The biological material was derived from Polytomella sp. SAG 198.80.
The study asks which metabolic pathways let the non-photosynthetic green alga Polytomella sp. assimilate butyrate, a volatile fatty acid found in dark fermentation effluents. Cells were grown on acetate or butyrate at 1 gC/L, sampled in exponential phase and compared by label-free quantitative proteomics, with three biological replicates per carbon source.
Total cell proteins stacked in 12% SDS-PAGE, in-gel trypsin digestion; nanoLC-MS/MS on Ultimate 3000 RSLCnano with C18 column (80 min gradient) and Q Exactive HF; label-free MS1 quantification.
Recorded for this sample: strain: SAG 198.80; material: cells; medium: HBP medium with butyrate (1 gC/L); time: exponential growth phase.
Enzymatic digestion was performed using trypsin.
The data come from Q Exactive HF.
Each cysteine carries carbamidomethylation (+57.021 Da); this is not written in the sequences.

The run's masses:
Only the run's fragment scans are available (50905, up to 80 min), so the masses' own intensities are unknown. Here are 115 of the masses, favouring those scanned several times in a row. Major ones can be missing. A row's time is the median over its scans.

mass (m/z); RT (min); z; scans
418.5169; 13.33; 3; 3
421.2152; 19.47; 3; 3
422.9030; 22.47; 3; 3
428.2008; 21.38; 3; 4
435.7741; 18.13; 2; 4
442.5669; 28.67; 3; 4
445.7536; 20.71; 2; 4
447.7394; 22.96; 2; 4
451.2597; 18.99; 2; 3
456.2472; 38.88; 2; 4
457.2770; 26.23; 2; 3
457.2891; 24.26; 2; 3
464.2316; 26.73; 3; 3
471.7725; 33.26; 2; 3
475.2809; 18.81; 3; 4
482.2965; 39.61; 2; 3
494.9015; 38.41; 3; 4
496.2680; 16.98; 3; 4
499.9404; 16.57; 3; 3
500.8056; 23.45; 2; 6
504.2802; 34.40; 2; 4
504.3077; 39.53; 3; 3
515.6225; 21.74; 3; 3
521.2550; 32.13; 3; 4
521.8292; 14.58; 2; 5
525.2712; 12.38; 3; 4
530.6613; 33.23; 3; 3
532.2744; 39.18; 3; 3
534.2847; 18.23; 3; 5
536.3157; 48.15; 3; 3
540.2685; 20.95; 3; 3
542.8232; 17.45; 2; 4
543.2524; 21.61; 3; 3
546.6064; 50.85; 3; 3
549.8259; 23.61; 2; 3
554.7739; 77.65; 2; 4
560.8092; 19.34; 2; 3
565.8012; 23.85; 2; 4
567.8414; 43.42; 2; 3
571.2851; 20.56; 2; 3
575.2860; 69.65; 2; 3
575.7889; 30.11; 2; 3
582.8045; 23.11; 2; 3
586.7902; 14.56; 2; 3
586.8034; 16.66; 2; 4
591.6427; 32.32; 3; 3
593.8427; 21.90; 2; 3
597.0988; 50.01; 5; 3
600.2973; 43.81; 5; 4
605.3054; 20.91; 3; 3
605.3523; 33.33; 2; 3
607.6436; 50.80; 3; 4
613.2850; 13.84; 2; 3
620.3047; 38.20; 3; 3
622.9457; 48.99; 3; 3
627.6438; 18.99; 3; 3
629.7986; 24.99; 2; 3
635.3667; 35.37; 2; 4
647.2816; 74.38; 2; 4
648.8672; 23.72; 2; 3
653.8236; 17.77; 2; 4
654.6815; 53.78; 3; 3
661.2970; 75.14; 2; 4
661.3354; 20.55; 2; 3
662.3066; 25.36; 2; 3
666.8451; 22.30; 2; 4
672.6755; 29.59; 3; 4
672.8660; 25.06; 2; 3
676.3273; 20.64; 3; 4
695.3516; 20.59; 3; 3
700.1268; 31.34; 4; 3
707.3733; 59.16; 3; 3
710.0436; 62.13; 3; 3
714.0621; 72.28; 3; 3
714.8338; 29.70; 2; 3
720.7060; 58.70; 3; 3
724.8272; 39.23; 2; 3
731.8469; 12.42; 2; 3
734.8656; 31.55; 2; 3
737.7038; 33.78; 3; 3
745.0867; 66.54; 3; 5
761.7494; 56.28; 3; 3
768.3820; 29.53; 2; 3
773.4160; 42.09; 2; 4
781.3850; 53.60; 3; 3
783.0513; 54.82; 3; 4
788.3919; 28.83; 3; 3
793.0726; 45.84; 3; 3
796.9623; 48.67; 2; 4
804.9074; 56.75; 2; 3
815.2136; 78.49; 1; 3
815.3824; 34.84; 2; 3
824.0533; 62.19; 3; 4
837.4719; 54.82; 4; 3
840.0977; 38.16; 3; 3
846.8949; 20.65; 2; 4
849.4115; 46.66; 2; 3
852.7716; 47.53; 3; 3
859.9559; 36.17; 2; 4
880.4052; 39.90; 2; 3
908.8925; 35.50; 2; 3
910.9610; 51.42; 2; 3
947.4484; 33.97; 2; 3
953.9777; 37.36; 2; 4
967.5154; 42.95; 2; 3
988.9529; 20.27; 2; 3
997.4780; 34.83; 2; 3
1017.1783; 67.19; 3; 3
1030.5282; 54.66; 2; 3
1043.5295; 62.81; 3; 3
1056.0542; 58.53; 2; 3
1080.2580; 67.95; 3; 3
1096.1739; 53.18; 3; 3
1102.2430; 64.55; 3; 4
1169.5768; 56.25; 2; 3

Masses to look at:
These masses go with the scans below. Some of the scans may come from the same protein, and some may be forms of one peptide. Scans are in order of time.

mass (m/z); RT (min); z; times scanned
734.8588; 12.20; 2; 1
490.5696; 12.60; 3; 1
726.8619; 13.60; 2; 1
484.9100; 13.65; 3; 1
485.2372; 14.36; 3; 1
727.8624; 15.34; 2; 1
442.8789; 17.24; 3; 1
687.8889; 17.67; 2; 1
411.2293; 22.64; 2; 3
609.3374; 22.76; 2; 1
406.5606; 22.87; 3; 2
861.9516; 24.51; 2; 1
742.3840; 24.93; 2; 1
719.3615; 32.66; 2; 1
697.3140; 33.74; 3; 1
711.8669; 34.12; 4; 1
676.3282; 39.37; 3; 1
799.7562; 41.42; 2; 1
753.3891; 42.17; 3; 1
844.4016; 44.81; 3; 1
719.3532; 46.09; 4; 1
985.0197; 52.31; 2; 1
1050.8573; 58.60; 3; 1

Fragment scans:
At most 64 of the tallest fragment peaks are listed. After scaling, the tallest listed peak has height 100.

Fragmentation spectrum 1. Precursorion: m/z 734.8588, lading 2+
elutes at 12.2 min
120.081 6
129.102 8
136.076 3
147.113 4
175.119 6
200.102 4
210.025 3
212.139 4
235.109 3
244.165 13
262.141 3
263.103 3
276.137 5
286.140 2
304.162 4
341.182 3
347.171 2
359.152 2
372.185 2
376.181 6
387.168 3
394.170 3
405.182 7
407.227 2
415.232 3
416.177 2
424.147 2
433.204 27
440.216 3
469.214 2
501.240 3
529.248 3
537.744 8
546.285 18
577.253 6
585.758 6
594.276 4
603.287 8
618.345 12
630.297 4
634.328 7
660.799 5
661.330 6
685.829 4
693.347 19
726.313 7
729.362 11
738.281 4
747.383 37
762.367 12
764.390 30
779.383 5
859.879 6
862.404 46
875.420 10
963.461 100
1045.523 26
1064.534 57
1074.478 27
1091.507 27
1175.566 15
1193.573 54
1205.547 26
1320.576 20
What each peak is:
* 147.113 = y1
* 262.141 = y2
* 376.181 = y3
* 433.204 = y4
* 546.285 = y5
* 693.347 = y6
* 764.390 = y7
* 1064.534 = y10
* 1193.573 = y11
* 661.330 = y12++
* 276.137 = b2
* 405.182 = b3
* 129.102 = y1-H2O
* 359.152 = y3-NH3
* 416.177 = y4-NH3
* 875.420 = y8-NH3
* 1175.566 = y11-H2O
* 212.139 = b2-CH4SO
* 341.182 = b3-CH4SO
* 387.168 = b3-H2O
* 347.171 = internal QAF
* 372.185 = internal TAQA
* 120.081 = immonium F
Suggested sequence: M(+15.99)KETAQAFIGNDK (prob. 99%)

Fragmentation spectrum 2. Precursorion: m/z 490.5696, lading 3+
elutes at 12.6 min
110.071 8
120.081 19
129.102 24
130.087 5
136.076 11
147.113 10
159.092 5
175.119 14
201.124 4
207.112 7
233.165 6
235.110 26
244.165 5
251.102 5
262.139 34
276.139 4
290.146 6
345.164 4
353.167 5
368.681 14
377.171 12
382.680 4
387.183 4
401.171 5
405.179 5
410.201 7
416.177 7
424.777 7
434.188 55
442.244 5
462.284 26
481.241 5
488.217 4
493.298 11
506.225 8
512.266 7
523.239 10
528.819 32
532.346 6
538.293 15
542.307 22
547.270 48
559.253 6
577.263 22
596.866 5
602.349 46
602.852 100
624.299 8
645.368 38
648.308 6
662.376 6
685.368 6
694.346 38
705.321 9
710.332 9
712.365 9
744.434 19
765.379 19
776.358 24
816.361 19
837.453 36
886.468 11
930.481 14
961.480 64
Relative to scan 1, this peptide measures about 0.98 Da heavier. Shared peaks include scan 1's b2, b3, y1 and y2. Shifted by that mass: scan 1's y3 to 377.171, y4 to 434.188, y5 to 547.270, y6 to 694.346, y7 to 765.379.
What each peak is:
* 147.113 = y1
* 262.139 = y2
* 377.171 = y3
* 434.188 = y4
* 547.270 = y5
* 694.346 = y6
* 765.379 = y7
* 276.139 = b2
* 405.179 = b3
* 506.225 = b4
* 577.263 = b5
* 705.321 = b6
* 353.167 = b6++
* 776.358 = b7
* 129.102 = y1-H2O
* 130.087 = y1-NH3
* 416.177 = y4-H2O
* 488.217 = b4-H2O
* 559.253 = b5-H2O
* 712.365 = b7-CH4SO
* 120.081 = immonium F
Suggested sequence: M(+15.99)KETAQAFIGN(+0.98)DK (prob. 99%)

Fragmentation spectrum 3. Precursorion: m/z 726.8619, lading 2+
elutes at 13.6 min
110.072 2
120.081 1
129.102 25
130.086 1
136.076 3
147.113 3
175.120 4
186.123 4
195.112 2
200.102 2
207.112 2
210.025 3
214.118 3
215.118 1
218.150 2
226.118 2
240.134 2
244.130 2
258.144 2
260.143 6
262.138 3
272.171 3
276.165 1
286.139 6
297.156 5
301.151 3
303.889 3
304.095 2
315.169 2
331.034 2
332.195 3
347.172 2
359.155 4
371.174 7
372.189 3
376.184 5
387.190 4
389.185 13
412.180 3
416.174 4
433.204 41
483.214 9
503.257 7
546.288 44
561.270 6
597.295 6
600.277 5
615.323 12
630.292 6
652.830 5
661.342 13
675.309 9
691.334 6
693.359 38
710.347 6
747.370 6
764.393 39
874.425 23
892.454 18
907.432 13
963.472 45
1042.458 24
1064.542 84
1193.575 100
Compared with scan 1, this peptide measures about 15.99 Da lighter. Shared peaks include that scan's y3, y4, y5, y6, y7, y10, y11 and y12++. Shifted by that mass: scan 1's b2 to 260.143, b3 to 389.185.
What each peak is:
* 147.113 = y1
* 262.138 = y2
* 376.184 = y3
* 433.204 = y4
* 546.288 = y5
* 693.359 = y6
* 764.393 = y7
* 892.454 = y8
* 1064.542 = y10
* 1193.575 = y11
* 597.295 = y11++
* 661.342 = y12++
* 260.143 = b2
* 389.185 = b3
* 561.270 = b5
* 907.432 = b8
* 129.102 = y1-H2O
* 130.086 = y1-NH3
* 244.130 = y2-H2O
* 359.155 = y3-NH3
* 416.174 = y4-NH3
* 747.370 = y7-NH3
* 652.830 = y12-NH3++
* 371.174 = b3-H2O
* 200.102 = internal AQ
* 240.134 = internal KE-H2O
* 258.144 = internal KE
* 301.151 = internal TAQ
* 332.195 = internal AFI
* 347.172 = internal QAF
* 372.189 = internal TAQA
* 120.081 = immonium F
Suggested sequence: MKETAQAFIGNDK (prob. 99%)

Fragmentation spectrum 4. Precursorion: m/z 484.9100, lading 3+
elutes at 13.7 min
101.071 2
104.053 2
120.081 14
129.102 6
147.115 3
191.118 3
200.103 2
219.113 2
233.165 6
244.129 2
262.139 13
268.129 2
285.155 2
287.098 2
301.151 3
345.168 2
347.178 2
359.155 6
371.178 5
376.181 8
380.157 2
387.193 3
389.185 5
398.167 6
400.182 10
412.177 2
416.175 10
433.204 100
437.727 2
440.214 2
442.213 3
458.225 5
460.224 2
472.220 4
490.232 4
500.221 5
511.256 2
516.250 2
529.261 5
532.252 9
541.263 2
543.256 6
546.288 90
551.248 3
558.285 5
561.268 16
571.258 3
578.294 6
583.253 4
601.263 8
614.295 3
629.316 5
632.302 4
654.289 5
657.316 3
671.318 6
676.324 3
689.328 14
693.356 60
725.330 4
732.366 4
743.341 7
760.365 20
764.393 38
Same neutral mass as scan 3, at another charge and at about the same time. Shared peaks include that scan's b5, y1, y2, y3, y4, y5, y6 and y7.
What each peak is:
* 147.115 = y1
* 262.139 = y2
* 376.181 = y3
* 433.204 = y4
* 546.288 = y5
* 693.356 = y6
* 347.178 = y6++
* 764.393 = y7
* 389.185 = b3
* 490.232 = b4
* 561.268 = b5
* 689.328 = b6
* 345.168 = b6++
* 760.365 = b7
* 129.102 = y1-H2O
* 244.129 = y2-H2O
* 359.155 = y3-NH3
* 416.175 = y4-NH3
* 529.261 = y5-NH3
* 676.324 = y6-NH3
* 437.727 = y8-H2O++
* 371.178 = b3-H2O
* 472.220 = b4-H2O
* 543.256 = b5-H2O
* 671.318 = b6-H2O
* 743.341 = b7-NH3
* 732.366 = a7
* 191.118 = internal AF-CO
* 200.103 = internal AQ
* 219.113 = internal AF
* 285.155 = internal IGN
* 287.098 = internal GND
* 301.151 = internal TAQ
* 400.182 = internal IGND
* 101.071 = immonium Q
* 104.053 = immonium M
* 120.081 = immonium F
Suggested sequence: MKETAQAFIGNDK (prob. 99%)

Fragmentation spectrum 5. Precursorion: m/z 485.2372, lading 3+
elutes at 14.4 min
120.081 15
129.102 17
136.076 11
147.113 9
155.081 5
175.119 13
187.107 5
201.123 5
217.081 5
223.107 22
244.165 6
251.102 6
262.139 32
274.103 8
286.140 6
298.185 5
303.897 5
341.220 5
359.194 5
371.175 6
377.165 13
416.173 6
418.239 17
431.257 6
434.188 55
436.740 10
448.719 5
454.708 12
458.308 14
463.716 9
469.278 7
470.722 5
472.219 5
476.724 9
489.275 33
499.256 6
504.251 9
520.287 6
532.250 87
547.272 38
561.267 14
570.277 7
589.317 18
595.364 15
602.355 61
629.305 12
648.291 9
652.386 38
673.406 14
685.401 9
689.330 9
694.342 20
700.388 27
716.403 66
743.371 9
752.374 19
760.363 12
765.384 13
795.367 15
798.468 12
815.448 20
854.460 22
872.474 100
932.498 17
Against scan 3, the neutral mass is about 0.98 Da heavier. Shared peaks include that scan's b5, y1 and y2. Moved by the same mass: that scan's y3 to 377.165, y4 to 434.188, y5 to 547.272, y6 to 694.342, y7 to 765.384.
What each peak is:
* 147.113 = y1
* 262.139 = y2
* 377.165 = y3
* 434.188 = y4
* 547.272 = y5
* 694.342 = y6
* 765.384 = y7
* 561.267 = b5
* 689.330 = b6
* 760.363 = b7
* 129.102 = y1-H2O
* 416.173 = y4-H2O
* 371.175 = b3-H2O
* 472.219 = b4-H2O
* 286.140 = internal IGN(+0.98)
* 359.194 = internal KET
* 120.081 = immonium F
Suggested sequence: MKETAQAFIGN(+0.98)DK (prob. 99%)

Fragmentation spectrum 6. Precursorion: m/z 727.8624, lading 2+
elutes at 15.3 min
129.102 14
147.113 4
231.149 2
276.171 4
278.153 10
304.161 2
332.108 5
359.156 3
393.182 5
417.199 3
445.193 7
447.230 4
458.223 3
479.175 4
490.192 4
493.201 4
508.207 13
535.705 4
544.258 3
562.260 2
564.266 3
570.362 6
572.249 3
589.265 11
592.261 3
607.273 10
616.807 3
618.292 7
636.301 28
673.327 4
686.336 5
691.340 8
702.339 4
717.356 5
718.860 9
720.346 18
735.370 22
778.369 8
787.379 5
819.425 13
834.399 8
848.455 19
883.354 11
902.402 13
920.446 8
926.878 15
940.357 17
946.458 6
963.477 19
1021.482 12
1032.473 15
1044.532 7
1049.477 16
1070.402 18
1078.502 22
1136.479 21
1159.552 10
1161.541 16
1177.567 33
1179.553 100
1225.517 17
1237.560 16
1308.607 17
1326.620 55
What each peak is:
* 147.113 = y1
* 278.153 = y2
* 393.182 = y3
* 508.207 = y4
* 636.301 = y5
* 735.370 = y6
* 848.455 = y7
* 963.477 = y8
* 1078.502 = y9
* 1179.553 = y10
* 1326.620 = y11
* 276.171 = b2
* 607.273 = b5
* 720.346 = b6
* 819.425 = b7
* 1177.567 = b10
* 1308.607 = b11
* 129.102 = y1-H2O
* 490.192 = y4-H2O
* 618.292 = y5-H2O
* 717.356 = y6-H2O
* 946.458 = y8-NH3
* 1161.541 = y10-H2O
* 589.265 = b5-H2O
* 702.339 = b6-H2O
* 1044.532 = b9-H2O
* 1159.552 = b10-H2O
* 718.860 = precursor-H2O++
* 332.108 = internal TDD
* 359.156 = internal KDD
* 445.193 = internal TDDI
* 458.223 = internal VKDD
* 479.175 = internal FTDD
Suggested sequence: KFTDDIVKDDMK (prob. 99%)

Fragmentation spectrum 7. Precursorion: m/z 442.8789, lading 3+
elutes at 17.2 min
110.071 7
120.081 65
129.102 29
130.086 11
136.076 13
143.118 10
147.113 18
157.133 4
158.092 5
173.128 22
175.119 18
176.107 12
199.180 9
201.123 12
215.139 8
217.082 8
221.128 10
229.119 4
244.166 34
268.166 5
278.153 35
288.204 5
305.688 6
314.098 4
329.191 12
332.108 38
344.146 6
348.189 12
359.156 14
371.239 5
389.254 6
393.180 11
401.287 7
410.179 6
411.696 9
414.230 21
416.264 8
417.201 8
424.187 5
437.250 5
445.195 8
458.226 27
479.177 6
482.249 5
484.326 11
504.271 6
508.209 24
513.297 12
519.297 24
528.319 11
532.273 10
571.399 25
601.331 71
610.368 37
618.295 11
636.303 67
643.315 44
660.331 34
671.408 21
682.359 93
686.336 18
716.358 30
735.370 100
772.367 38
Against scan 6, the neutral mass is about 128.10 Da lighter. Shared peaks include scan 6's y1, y2, y3, y4, y5 and y6. Shifted by that mass: scan 6's b5 to 479.177 (b4 here).
What each peak is:
* 147.113 = y1
* 278.153 = y2
* 393.180 = y3
* 508.209 = y4
* 636.303 = y5
* 735.370 = y6
* 482.249 = y8++
* 479.177 = b4
* 129.102 = y1-H2O
* 130.086 = y1-NH3
* 618.295 = y5-H2O
* 221.128 = a2
* 314.098 = internal TDD-H2O
* 332.108 = internal TDD
* 344.146 = internal DDI
* 359.156 = internal KDD
* 445.195 = internal TDDI
* 458.226 = internal VKDD
* 120.081 = immonium F
Suggested sequence: FTDDIVKDDMK (prob. 99%)

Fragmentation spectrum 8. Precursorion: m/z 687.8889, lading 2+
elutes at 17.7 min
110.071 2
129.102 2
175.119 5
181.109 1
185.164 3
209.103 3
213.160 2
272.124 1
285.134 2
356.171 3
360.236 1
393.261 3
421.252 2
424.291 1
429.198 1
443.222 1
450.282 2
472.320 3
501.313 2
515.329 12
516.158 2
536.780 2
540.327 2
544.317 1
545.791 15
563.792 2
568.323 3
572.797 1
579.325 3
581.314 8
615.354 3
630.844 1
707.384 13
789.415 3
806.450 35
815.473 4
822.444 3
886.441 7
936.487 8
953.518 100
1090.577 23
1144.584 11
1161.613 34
What each peak is:
* 175.119 = y1
* 450.282 = y3
* 579.325 = y4
* 707.384 = y5
* 806.450 = y6
* 953.518 = y7
* 1090.577 = y8
* 545.791 = y8++
* 1161.613 = y9
* 581.314 = y9++
* 630.844 = y10++
* 213.160 = b2
* 421.252 = b4
* 568.323 = b5
* 936.487 = y7-NH3
* 1144.584 = y9-NH3
* 572.797 = y9-NH3++
* 185.164 = a2
* 393.261 = a4
* 540.327 = a5
* 181.109 = internal AH-CO
* 209.103 = internal AH
* 285.134 = internal HF
* 356.171 = internal AHF
* 110.071 = immonium H
Suggested sequence: LVAHFVQEFKR via the M+1 peak (prob. 99%)

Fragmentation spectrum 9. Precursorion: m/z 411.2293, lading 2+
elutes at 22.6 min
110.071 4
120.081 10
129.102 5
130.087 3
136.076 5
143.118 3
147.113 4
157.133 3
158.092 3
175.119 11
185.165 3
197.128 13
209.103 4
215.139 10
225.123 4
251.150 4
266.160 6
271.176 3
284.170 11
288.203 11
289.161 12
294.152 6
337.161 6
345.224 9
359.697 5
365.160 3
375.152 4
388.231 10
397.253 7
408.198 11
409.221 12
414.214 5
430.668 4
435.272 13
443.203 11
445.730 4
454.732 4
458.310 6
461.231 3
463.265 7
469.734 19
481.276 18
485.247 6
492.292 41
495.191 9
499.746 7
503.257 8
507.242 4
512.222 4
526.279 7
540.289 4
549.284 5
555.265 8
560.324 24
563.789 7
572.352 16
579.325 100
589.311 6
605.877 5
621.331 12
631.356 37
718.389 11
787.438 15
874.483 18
What each peak is:
* 175.119 = y1
* 288.203 = y2
* 435.272 = y3
* 492.292 = y4
* 579.325 = y5
* 158.092 = y1-NH3
* 271.176 = y2-NH3
* 225.123 = b2-H2O
* 215.139 = a2
* 120.081 = immonium F
Suggested sequence: ELSGFIR (prob. 98%)

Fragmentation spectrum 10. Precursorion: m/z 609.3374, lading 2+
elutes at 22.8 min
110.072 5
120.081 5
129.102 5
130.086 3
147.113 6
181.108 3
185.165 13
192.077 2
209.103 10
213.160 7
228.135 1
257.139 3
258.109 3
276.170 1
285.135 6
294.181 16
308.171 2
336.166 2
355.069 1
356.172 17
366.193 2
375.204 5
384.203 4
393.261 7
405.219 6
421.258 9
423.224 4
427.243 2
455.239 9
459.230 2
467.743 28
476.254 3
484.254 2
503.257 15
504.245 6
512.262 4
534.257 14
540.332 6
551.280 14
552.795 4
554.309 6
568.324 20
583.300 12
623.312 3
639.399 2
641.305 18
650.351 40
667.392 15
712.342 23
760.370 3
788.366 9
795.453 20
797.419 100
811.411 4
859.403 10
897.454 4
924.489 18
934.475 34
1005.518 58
What each peak is:
* 147.113 = y1
* 294.181 = y2
* 423.224 = y3
* 551.280 = y4
* 650.351 = y5
* 797.419 = y6
* 934.475 = y7
* 467.743 = y7++
* 1005.518 = y8
* 503.257 = y8++
* 552.795 = y9++
* 213.160 = b2
* 421.258 = b4
* 568.324 = b5
* 667.392 = b6
* 795.453 = b7
* 924.489 = b8
* 129.102 = y1-H2O
* 130.086 = y1-NH3
* 276.170 = y2-H2O
* 534.257 = y4-NH3
* 459.230 = y7-NH3++
* 185.165 = a2
* 393.261 = a4
* 540.332 = a5
* 639.399 = a6
* 181.108 = internal AH-CO
* 209.103 = internal AH
* 228.135 = internal VQ
* 257.139 = internal HF-CO
* 258.109 = internal QE
* 285.135 = internal HF
* 308.171 = internal VAH
* 356.172 = internal AHF
* 375.204 = internal FVQ
* 384.203 = internal HFV
* 455.239 = internal VAHF
* 504.245 = internal FVQE
* 512.262 = internal HFVQ
* 110.072 = immonium H
* 120.081 = immonium F
Suggested sequence: LVAHFVQEFK (prob. 99%)

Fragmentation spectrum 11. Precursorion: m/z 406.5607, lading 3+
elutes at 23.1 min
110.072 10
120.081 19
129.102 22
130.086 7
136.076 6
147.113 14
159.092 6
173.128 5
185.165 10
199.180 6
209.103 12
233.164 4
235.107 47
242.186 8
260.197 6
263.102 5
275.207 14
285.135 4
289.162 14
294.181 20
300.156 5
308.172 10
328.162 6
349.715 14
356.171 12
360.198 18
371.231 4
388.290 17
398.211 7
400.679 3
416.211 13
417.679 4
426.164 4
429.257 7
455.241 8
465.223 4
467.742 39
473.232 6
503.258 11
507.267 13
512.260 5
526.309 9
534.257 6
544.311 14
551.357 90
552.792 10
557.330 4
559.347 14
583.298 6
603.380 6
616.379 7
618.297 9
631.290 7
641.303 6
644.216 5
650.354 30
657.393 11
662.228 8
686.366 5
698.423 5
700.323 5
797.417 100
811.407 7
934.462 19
The same neutral mass as scan 10, in a different charge state and at about the same time. Recurring here: scan 10's y1, y2, y5, y6, y7, y7++, y8++ and y9++.
What each peak is:
* 147.113 = y1
* 294.181 = y2
* 650.354 = y5
* 797.417 = y6
* 934.462 = y7
* 467.742 = y7++
* 503.258 = y8++
* 552.792 = y9++
* 129.102 = y1-H2O
* 130.086 = y1-NH3
* 534.257 = y4-NH3
* 185.165 = a2
* 308.172 = internal VAH
* 356.171 = internal AHF
* 455.241 = internal VAHF
* 512.260 = internal HFVQ
* 110.072 = immonium H
* 120.081 = immonium F
Suggested sequence: LVAHFVQEFK (prob. 99%)

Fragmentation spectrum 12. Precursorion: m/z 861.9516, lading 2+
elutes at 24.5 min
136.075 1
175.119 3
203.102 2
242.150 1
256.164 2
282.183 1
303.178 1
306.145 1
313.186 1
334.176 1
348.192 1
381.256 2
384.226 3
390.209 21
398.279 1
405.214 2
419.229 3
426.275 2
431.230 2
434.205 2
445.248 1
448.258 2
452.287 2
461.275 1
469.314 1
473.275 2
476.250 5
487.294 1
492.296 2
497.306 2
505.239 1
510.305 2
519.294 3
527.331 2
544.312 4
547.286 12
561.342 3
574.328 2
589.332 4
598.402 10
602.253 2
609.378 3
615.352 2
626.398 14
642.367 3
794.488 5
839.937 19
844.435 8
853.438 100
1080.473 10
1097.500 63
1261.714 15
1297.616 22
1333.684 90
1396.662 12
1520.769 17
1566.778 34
What each peak is:
* 175.119 = y1
* 303.178 = y2
* 390.209 = y3
* 505.239 = y4
* 1097.500 = y9
* 1297.616 = y11
* 1396.662 = y12
* 1566.778 = y14
* 426.275 = b4
* 527.331 = b5
* 626.398 = b6
* 794.488 = b8
* 1333.684 = b12
* 602.253 = y5-NH3
* 1080.473 = y9-NH3
* 510.305 = b5-NH3
* 609.378 = b6-NH3
* 598.402 = a6
* 853.438 = precursor-NH3++
* 431.230 = internal VPAY
* 136.075 = immonium Y
Suggested sequence: RAVVTVPAYFNDSQR (prob. 99%)

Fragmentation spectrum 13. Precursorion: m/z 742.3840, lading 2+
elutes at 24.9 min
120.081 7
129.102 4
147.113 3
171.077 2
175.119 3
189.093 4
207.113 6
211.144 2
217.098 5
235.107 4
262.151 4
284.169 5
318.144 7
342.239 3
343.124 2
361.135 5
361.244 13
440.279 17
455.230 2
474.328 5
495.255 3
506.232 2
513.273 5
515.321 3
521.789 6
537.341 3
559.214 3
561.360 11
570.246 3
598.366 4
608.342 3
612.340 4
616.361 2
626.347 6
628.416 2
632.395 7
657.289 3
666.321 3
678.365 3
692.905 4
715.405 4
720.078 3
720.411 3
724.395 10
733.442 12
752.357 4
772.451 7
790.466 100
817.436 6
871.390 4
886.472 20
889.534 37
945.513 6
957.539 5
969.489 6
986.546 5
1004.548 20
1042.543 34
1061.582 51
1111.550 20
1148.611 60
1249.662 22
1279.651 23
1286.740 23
What each peak is:
* 147.113 = y1
* 361.244 = y3
* 474.328 = y4
* 561.360 = y5
* 632.395 = y6
* 733.442 = y7
* 790.466 = y8
* 889.534 = y9
* 1061.582 = y11
* 1148.611 = y12
* 1249.662 = y13
* 235.107 = b2
* 129.102 = y1-H2O
* 772.451 = y8-H2O
* 986.546 = y10-H2O
* 217.098 = b2-H2O
* 318.144 = b3-H2O
* 207.113 = a2
* 361.135 = internal TSGD
* 120.081 = immonium F
Suggested sequence: FSTSGDVGTASITLK (prob. 99%)

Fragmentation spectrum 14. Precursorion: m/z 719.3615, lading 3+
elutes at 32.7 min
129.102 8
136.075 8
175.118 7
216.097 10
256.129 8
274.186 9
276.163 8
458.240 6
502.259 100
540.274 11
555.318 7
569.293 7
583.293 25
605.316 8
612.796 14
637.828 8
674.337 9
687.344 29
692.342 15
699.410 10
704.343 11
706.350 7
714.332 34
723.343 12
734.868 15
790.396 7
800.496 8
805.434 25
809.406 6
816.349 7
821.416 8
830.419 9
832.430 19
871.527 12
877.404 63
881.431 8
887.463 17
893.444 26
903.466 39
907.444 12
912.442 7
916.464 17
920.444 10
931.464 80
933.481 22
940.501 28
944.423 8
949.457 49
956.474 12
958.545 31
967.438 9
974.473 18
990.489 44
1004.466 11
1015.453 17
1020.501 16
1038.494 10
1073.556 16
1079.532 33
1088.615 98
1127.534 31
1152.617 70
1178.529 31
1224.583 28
What each peak is:
* 175.118 = y1
* 276.163 = y2
* 502.259 = y4
* 714.332 = y6
* 877.404 = y7
* 990.489 = y8
* 1127.534 = y9
* 1224.583 = y10
* 612.796 = y10++
* 734.868 = y12++
* 687.344 = b6
* 931.464 = b8
* 583.293 = b10++
* 903.466 = a8
* 723.343 = internal PHIYPD
* 136.075 = immonium Y
Suggested sequence: KALQDMPFPHIYPDPETR via the M+1 peak (prob. 99%)

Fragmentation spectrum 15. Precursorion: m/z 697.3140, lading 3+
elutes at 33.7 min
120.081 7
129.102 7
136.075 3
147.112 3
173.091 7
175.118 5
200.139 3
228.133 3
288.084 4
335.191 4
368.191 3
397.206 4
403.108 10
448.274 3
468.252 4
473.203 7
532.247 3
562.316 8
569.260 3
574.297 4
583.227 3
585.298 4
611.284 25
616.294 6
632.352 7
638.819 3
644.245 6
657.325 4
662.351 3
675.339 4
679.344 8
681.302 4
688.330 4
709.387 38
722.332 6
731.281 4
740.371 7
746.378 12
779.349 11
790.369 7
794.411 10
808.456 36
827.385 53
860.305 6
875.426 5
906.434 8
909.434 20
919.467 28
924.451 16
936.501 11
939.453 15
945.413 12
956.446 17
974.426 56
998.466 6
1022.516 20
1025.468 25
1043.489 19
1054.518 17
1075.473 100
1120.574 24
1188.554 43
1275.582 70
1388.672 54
What each peak is:
* 175.118 = y1
* 611.284 = y5
* 974.426 = y8
* 1075.473 = y9
* 1188.554 = y10
* 1275.582 = y11
* 1388.672 = y12
* 945.413 = y17++
* 173.091 = a2
* 403.108 = internal DDGD
* 120.081 = immonium F
Suggested sequence: AEDDGDVLSLTFESPSHDR (prob. 90%)

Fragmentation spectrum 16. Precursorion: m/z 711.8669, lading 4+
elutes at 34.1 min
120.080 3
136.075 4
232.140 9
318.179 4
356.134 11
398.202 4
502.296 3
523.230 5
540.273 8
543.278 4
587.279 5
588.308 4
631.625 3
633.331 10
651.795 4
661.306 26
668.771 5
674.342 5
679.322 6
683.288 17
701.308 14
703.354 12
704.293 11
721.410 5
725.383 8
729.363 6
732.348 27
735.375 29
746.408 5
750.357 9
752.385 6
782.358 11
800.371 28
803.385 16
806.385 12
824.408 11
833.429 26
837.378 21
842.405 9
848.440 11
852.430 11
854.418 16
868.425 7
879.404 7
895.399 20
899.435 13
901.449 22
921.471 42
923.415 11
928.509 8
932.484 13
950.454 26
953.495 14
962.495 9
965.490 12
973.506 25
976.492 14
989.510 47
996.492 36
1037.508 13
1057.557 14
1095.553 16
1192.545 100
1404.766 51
What each peak is:
* 725.383 = y6
* 854.418 = y7
* 953.495 = y8
* 1404.766 = y12
* 973.506 = y18++
* 356.134 = b2
* 701.308 = b5
* 800.371 = b6
* 899.435 = b7
* 921.471 = y17-NH3++
* 683.288 = b5-H2O
* 782.358 = b6-H2O
* 398.202 = internal PGDK
* 120.080 = immonium F
* 136.075 = immonium Y
Suggested sequence: HW(+31.99)PFTVVSGPGDKPLIQVEYKGETK (prob. 40%); or none of these (prob. 60%)

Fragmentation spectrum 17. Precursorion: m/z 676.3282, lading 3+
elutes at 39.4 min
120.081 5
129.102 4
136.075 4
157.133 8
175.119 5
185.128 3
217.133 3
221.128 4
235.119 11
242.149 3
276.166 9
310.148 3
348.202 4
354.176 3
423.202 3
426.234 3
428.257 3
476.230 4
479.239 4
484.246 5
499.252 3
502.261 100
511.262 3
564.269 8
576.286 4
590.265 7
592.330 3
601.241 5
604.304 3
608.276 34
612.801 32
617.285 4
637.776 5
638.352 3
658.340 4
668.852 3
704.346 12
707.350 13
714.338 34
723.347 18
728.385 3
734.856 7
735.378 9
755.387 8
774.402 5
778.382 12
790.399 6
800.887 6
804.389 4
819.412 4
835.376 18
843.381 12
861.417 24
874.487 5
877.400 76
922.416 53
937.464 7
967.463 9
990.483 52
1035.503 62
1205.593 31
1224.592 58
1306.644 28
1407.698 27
What each peak is:
* 175.119 = y1
* 276.166 = y2
* 502.261 = y4
* 617.285 = y5
* 714.338 = y6
* 877.400 = y7
* 990.483 = y8
* 564.269 = y9++
* 1224.592 = y10
* 612.801 = y10++
* 734.856 = y12++
* 185.128 = b2
* 484.246 = y4-H2O
* 157.133 = a2
* 235.119 = internal PH
* 242.149 = internal LQ
* 348.202 = internal PHI
* 479.239 = internal PFPH
* 511.262 = internal PHIY
* 723.347 = internal PHIYPD
* 755.387 = internal PFPHIY
* 120.081 = immonium F
* 136.075 = immonium Y
Suggested sequence: ALQDMPFPHIYPDPETR (prob. 99%)

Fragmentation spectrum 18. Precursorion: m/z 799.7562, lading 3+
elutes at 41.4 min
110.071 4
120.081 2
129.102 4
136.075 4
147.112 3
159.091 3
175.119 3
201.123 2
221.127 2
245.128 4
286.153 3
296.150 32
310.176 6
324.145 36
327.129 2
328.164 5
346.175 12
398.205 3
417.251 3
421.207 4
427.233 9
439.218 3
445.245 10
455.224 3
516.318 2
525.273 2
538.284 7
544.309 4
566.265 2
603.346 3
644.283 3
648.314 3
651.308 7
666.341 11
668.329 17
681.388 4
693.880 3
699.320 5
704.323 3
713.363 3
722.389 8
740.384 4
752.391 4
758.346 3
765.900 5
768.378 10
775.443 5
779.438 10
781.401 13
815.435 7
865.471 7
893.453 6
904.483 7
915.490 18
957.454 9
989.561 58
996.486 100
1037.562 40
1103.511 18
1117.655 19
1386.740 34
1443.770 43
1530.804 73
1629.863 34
What each peak is:
* 147.112 = y1
* 310.176 = y2
* 439.218 = y3
* 538.284 = y4
* 666.341 = y5
* 779.438 = y6
* 989.561 = y8
* 1117.655 = y9
* 1386.740 = y12
* 693.880 = y12++
* 1443.770 = y13
* 722.389 = y13++
* 1530.804 = y14
* 765.900 = y14++
* 1629.863 = y15
* 815.435 = y15++
* 915.490 = y17++
* 1037.562 = y19++
* 324.145 = b2
* 768.378 = b6
* 129.102 = y1-H2O
* 421.207 = y3-H2O
* 651.308 = b5-H2O
* 296.150 = a2
* 740.384 = a6
* 201.123 = internal TV
* 245.128 = internal PF
* 327.129 = internal GPGD
* 328.164 = internal PFT-H2O
* 346.175 = internal PFT
* 445.245 = internal PFTV
* 544.309 = internal PFTVV
* 110.071 = immonium H
* 120.081 = immonium F
* 136.075 = immonium Y
* 159.091 = immonium W
Suggested sequence: HWPFTVVSGPGDKPLIQVEYK (prob. 99%)

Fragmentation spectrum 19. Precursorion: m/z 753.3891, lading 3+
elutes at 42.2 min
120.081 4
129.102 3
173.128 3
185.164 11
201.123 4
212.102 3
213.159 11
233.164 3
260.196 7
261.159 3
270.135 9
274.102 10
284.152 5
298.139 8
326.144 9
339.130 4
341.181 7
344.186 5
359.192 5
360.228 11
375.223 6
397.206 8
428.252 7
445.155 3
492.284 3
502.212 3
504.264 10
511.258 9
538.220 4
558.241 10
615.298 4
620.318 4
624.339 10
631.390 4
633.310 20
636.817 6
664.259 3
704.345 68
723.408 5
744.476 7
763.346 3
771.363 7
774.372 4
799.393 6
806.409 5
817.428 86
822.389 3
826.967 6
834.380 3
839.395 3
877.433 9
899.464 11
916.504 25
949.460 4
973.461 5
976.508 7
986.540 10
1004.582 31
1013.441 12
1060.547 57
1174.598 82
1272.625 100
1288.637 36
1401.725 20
What each peak is:
* 260.196 = y2
* 375.223 = y3
* 504.264 = y4
* 633.310 = y5
* 704.345 = y6
* 817.428 = y7
* 916.504 = y8
* 1060.547 = y10
* 1272.625 = y12
* 636.817 = y12++
* 799.393 = y15++
* 213.159 = b2
* 360.228 = b3
* 986.540 = b9
* 129.102 = y1-H2O
* 615.298 = y5-H2O
* 899.464 = y8-NH3
* 834.380 = y16-NH3++
* 185.164 = a2
* 212.102 = internal PN
* 233.164 = internal FL-CO
* 261.159 = internal FL
* 326.144 = internal PNN
* 445.155 = internal AEED
* 120.081 = immonium F
Suggested sequence: IVFLTSPNNPDGSVIAEEDLK (prob. 99%)

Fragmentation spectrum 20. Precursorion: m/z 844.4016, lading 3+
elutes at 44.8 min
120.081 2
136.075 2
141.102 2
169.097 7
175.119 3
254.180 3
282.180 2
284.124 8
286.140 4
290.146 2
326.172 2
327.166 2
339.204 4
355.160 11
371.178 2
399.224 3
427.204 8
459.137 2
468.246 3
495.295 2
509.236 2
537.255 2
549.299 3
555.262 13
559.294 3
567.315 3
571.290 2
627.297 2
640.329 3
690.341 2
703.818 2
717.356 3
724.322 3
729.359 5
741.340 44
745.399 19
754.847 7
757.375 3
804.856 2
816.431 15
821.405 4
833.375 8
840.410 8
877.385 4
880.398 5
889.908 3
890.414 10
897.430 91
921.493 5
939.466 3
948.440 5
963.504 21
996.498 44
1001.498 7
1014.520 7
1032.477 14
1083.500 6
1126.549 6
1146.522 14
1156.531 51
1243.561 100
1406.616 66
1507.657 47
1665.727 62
What each peak is:
* 175.119 = y1
* 290.146 = y2
* 427.204 = y3
* 555.262 = y4
* 741.340 = y5
* 371.178 = y5++
* 840.410 = y6
* 897.430 = y7
* 996.498 = y8
* 1156.531 = y9
* 1243.561 = y10
* 1406.616 = y11
* 703.818 = y11++
* 1507.657 = y12
* 804.856 = y13++
* 1665.727 = y14
* 833.375 = y14++
* 889.908 = y15++
* 1032.477 = y18++
* 284.124 = b3
* 355.160 = b4
* 468.246 = b5
* 537.255 = y4-H2O
* 724.322 = y5-NH3
* 880.398 = y7-NH3
* 327.166 = a4
* 141.102 = internal AP-CO
* 169.097 = internal AP
* 282.180 = internal PAI
* 286.140 = internal GID
* 339.204 = internal PAIG
* 399.224 = internal IGID
* 567.315 = internal PAIGID
* 136.075 = immonium Y
Suggested sequence: DAPAIGIDLGTTYSCVGVWQHDR (prob. 99%)

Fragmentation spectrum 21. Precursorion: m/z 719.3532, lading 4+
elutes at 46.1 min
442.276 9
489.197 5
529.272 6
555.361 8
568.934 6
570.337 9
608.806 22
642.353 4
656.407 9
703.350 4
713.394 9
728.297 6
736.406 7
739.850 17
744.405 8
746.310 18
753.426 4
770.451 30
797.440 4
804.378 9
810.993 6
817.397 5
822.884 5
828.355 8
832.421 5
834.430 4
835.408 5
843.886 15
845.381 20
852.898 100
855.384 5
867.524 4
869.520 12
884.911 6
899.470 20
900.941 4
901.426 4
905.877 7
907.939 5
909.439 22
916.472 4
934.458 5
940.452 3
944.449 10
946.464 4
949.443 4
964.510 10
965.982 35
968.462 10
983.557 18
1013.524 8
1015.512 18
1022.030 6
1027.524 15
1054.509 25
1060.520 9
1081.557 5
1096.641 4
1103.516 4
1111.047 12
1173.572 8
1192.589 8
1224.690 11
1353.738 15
What each peak is:
* 744.405 = y12++
* 1054.509 = y18++
* 1111.047 = y19++
* 901.426 = y24+++
Suggested sequence: ATAGDTHLGGEDFDNRLVAHFVQEFK (prob. 60%); or none of these (prob. 40%)

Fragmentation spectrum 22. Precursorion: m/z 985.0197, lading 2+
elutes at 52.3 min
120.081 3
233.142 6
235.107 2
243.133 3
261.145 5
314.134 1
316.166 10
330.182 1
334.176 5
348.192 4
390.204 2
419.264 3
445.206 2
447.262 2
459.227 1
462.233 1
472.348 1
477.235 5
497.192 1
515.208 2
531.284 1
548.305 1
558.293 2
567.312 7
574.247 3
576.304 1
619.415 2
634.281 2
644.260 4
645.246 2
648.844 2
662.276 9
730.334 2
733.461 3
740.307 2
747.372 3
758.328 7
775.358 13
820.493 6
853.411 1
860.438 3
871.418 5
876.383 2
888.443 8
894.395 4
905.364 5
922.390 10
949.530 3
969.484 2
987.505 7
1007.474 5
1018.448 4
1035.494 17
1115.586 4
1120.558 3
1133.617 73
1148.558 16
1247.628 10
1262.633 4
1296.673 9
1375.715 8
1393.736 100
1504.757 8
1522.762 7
What each peak is:
* 472.348 = y4
* 619.415 = y5
* 733.461 = y6
* 820.493 = y7
* 949.530 = y8
* 1133.617 = y10
* 567.312 = y10++
* 1296.673 = y11
* 648.844 = y11++
* 1393.736 = y12
* 1522.762 = y13
* 334.176 = b3
* 447.262 = b4
* 576.304 = b5
* 1375.715 = y12-H2O
* 1504.757 = y13-H2O
* 316.166 = b3-H2O
* 558.293 = b5-H2O
* 419.264 = a4
* 548.305 = a5
* 235.107 = internal SF
* 243.133 = internal LE
* 314.134 = internal PSE
* 330.182 = internal SFL-H2O
* 348.192 = internal SFL
* 390.204 = internal FLE
* 445.206 = internal PYPS
* 462.233 = internal SNFI
* 477.235 = internal SFLE
* 515.208 = internal PSESN
* 574.247 = internal PYPSE
* 662.276 = internal PSESNF
* 120.081 = immonium F
Suggested sequence: VSFLEPYPSESNFILVK (prob. 99%)

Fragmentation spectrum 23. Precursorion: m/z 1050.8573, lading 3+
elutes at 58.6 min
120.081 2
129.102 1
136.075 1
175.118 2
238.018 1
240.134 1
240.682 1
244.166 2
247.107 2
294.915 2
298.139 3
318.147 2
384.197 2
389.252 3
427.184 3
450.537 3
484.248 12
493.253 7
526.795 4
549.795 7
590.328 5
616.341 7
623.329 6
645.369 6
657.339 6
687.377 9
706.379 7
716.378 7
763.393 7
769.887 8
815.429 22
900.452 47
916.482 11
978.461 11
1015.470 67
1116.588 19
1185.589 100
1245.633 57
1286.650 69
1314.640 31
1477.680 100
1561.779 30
What each peak is:
* 175.118 = y1
* 389.252 = y3
* 590.328 = y5
* 900.452 = y7
* 1015.470 = y8
* 1185.589 = y10
* 1314.640 = y11
* 1477.680 = y12
* 616.341 = b6
* 687.377 = b7
* 815.429 = b8
* 916.482 = b9
* 1116.588 = b11
* 1245.633 = b12
* 623.329 = b12++
* 493.253 = b10-H2O++
* 549.795 = b11-H2O++
* 120.081 = immonium F
* 136.075 = immonium Y
Suggested sequence: RTLSSAAQTSIELDSLYEGIDFYSNITR (prob. 99%)

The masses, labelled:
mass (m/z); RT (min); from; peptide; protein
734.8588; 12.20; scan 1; M(+15.99)KETAQAFIGNDK; Heat shock protein 70 (A0A7S0YS78)
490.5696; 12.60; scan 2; M(+15.99)KETAQAFIGN(+0.98)DK; Heat shock protein 70 (A0A7S0YS78)
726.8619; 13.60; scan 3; MKETAQAFIGNDK; Heat shock protein 70 (A0A7S0YS78)
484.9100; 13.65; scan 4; MKETAQAFIGNDK; Heat shock protein 70 (A0A7S0YS78)
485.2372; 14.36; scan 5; MKETAQAFIGN(+0.98)DK; Heat shock protein 70 (A0A7S0YS78)
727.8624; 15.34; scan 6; KFTDDIVKDDMK; Heat shock protein 70 (A0A7S0YS78)
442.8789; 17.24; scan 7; FTDDIVKDDMK; Heat shock protein 70 (A0A7S0YS78)
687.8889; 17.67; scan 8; LVAHFVQEFKR via the M+1 peak; Heat shock protein 70 (A0A7S0YS78)
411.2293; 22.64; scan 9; ELSGFIR; histidinol-phosphate transaminase (A0A7S0V7D7)
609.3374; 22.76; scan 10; LVAHFVQEFK; Heat shock protein 70 (A0A7S0YS78)
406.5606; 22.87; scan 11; LVAHFVQEFK; Heat shock protein 70 (A0A7S0YS78)
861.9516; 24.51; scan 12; RAVVTVPAYFNDSQR; Heat shock protein 70 (A0A7S0YS78)
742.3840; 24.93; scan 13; FSTSGDVGTASITLK; DNA sliding clamp PCNA (A0A6U0TM54)
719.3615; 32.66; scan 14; KALQDMPFPHIYPDPETR via the M+1 peak; histidinol-phosphate transaminase (A0A7S0V7D7)
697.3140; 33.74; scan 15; AEDDGDVLSLTFESPSHDR; DNA sliding clamp PCNA (A0A6U0TM54)
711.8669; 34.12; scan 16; HW(+31.99)PFTVVSGPGDKPLIQVEYKGETK (only a guess); Heat shock protein 70 (A0A7S0YS78), if the peptide is right
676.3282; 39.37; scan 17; ALQDMPFPHIYPDPETR; histidinol-phosphate transaminase (A0A7S0V7D7)
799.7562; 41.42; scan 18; HWPFTVVSGPGDKPLIQVEYK; Heat shock protein 70 (A0A7S0YS78)
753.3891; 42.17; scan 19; IVFLTSPNNPDGSVIAEEDLK; histidinol-phosphate transaminase (A0A7S0V7D7)
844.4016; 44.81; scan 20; DAPAIGIDLGTTYSCVGVWQHDR; Heat shock protein 70 (A0A7S0YS78)
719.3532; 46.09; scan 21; ATAGDTHLGGEDFDNRLVAHFVQEFK (uncertain); Heat shock protein 70 (A0A7S0YS78), if the peptide is right
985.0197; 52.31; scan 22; VSFLEPYPSESNFILVK; histidinol-phosphate transaminase (A0A7S0V7D7)
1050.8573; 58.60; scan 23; RTLSSAAQTSIELDSLYEGIDFYSNITR; Heat shock protein 70 (A0A7S0YS78)

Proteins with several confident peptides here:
- Scans 1, 2, 3, 4, 5, 6, 7, 8, 10, 11, 12, 18, 20 and 23: 9 peptides of Heat shock protein 70 (PPAR00522_LOCUS20718, A0A7S0YS78, Polytomella parva). These scans cover residues 4-26, 78-110, 129-141, 145-159, 243-253 and 278-305 of its 645 residues. Scans 16 and 21 may belong here too.
- Scans 9, 14, 17, 19 and 22: 5 peptides of histidinol-phosphate transaminase (PPAR00522_LOCUS14040, A0A7S0V7D7, Polytomella parva). These scans cover residues 99-116, 205-225, 337-353 and 382-388 of its 413 residues.
- Scans 13 and 15: 2 peptides of DNA sliding clamp PCNA (PPAR00522_LOCUS1929, A0A6U0TM54, Polytomella parva). These scans cover residues 95-113 and 172-186 of its 272 residues.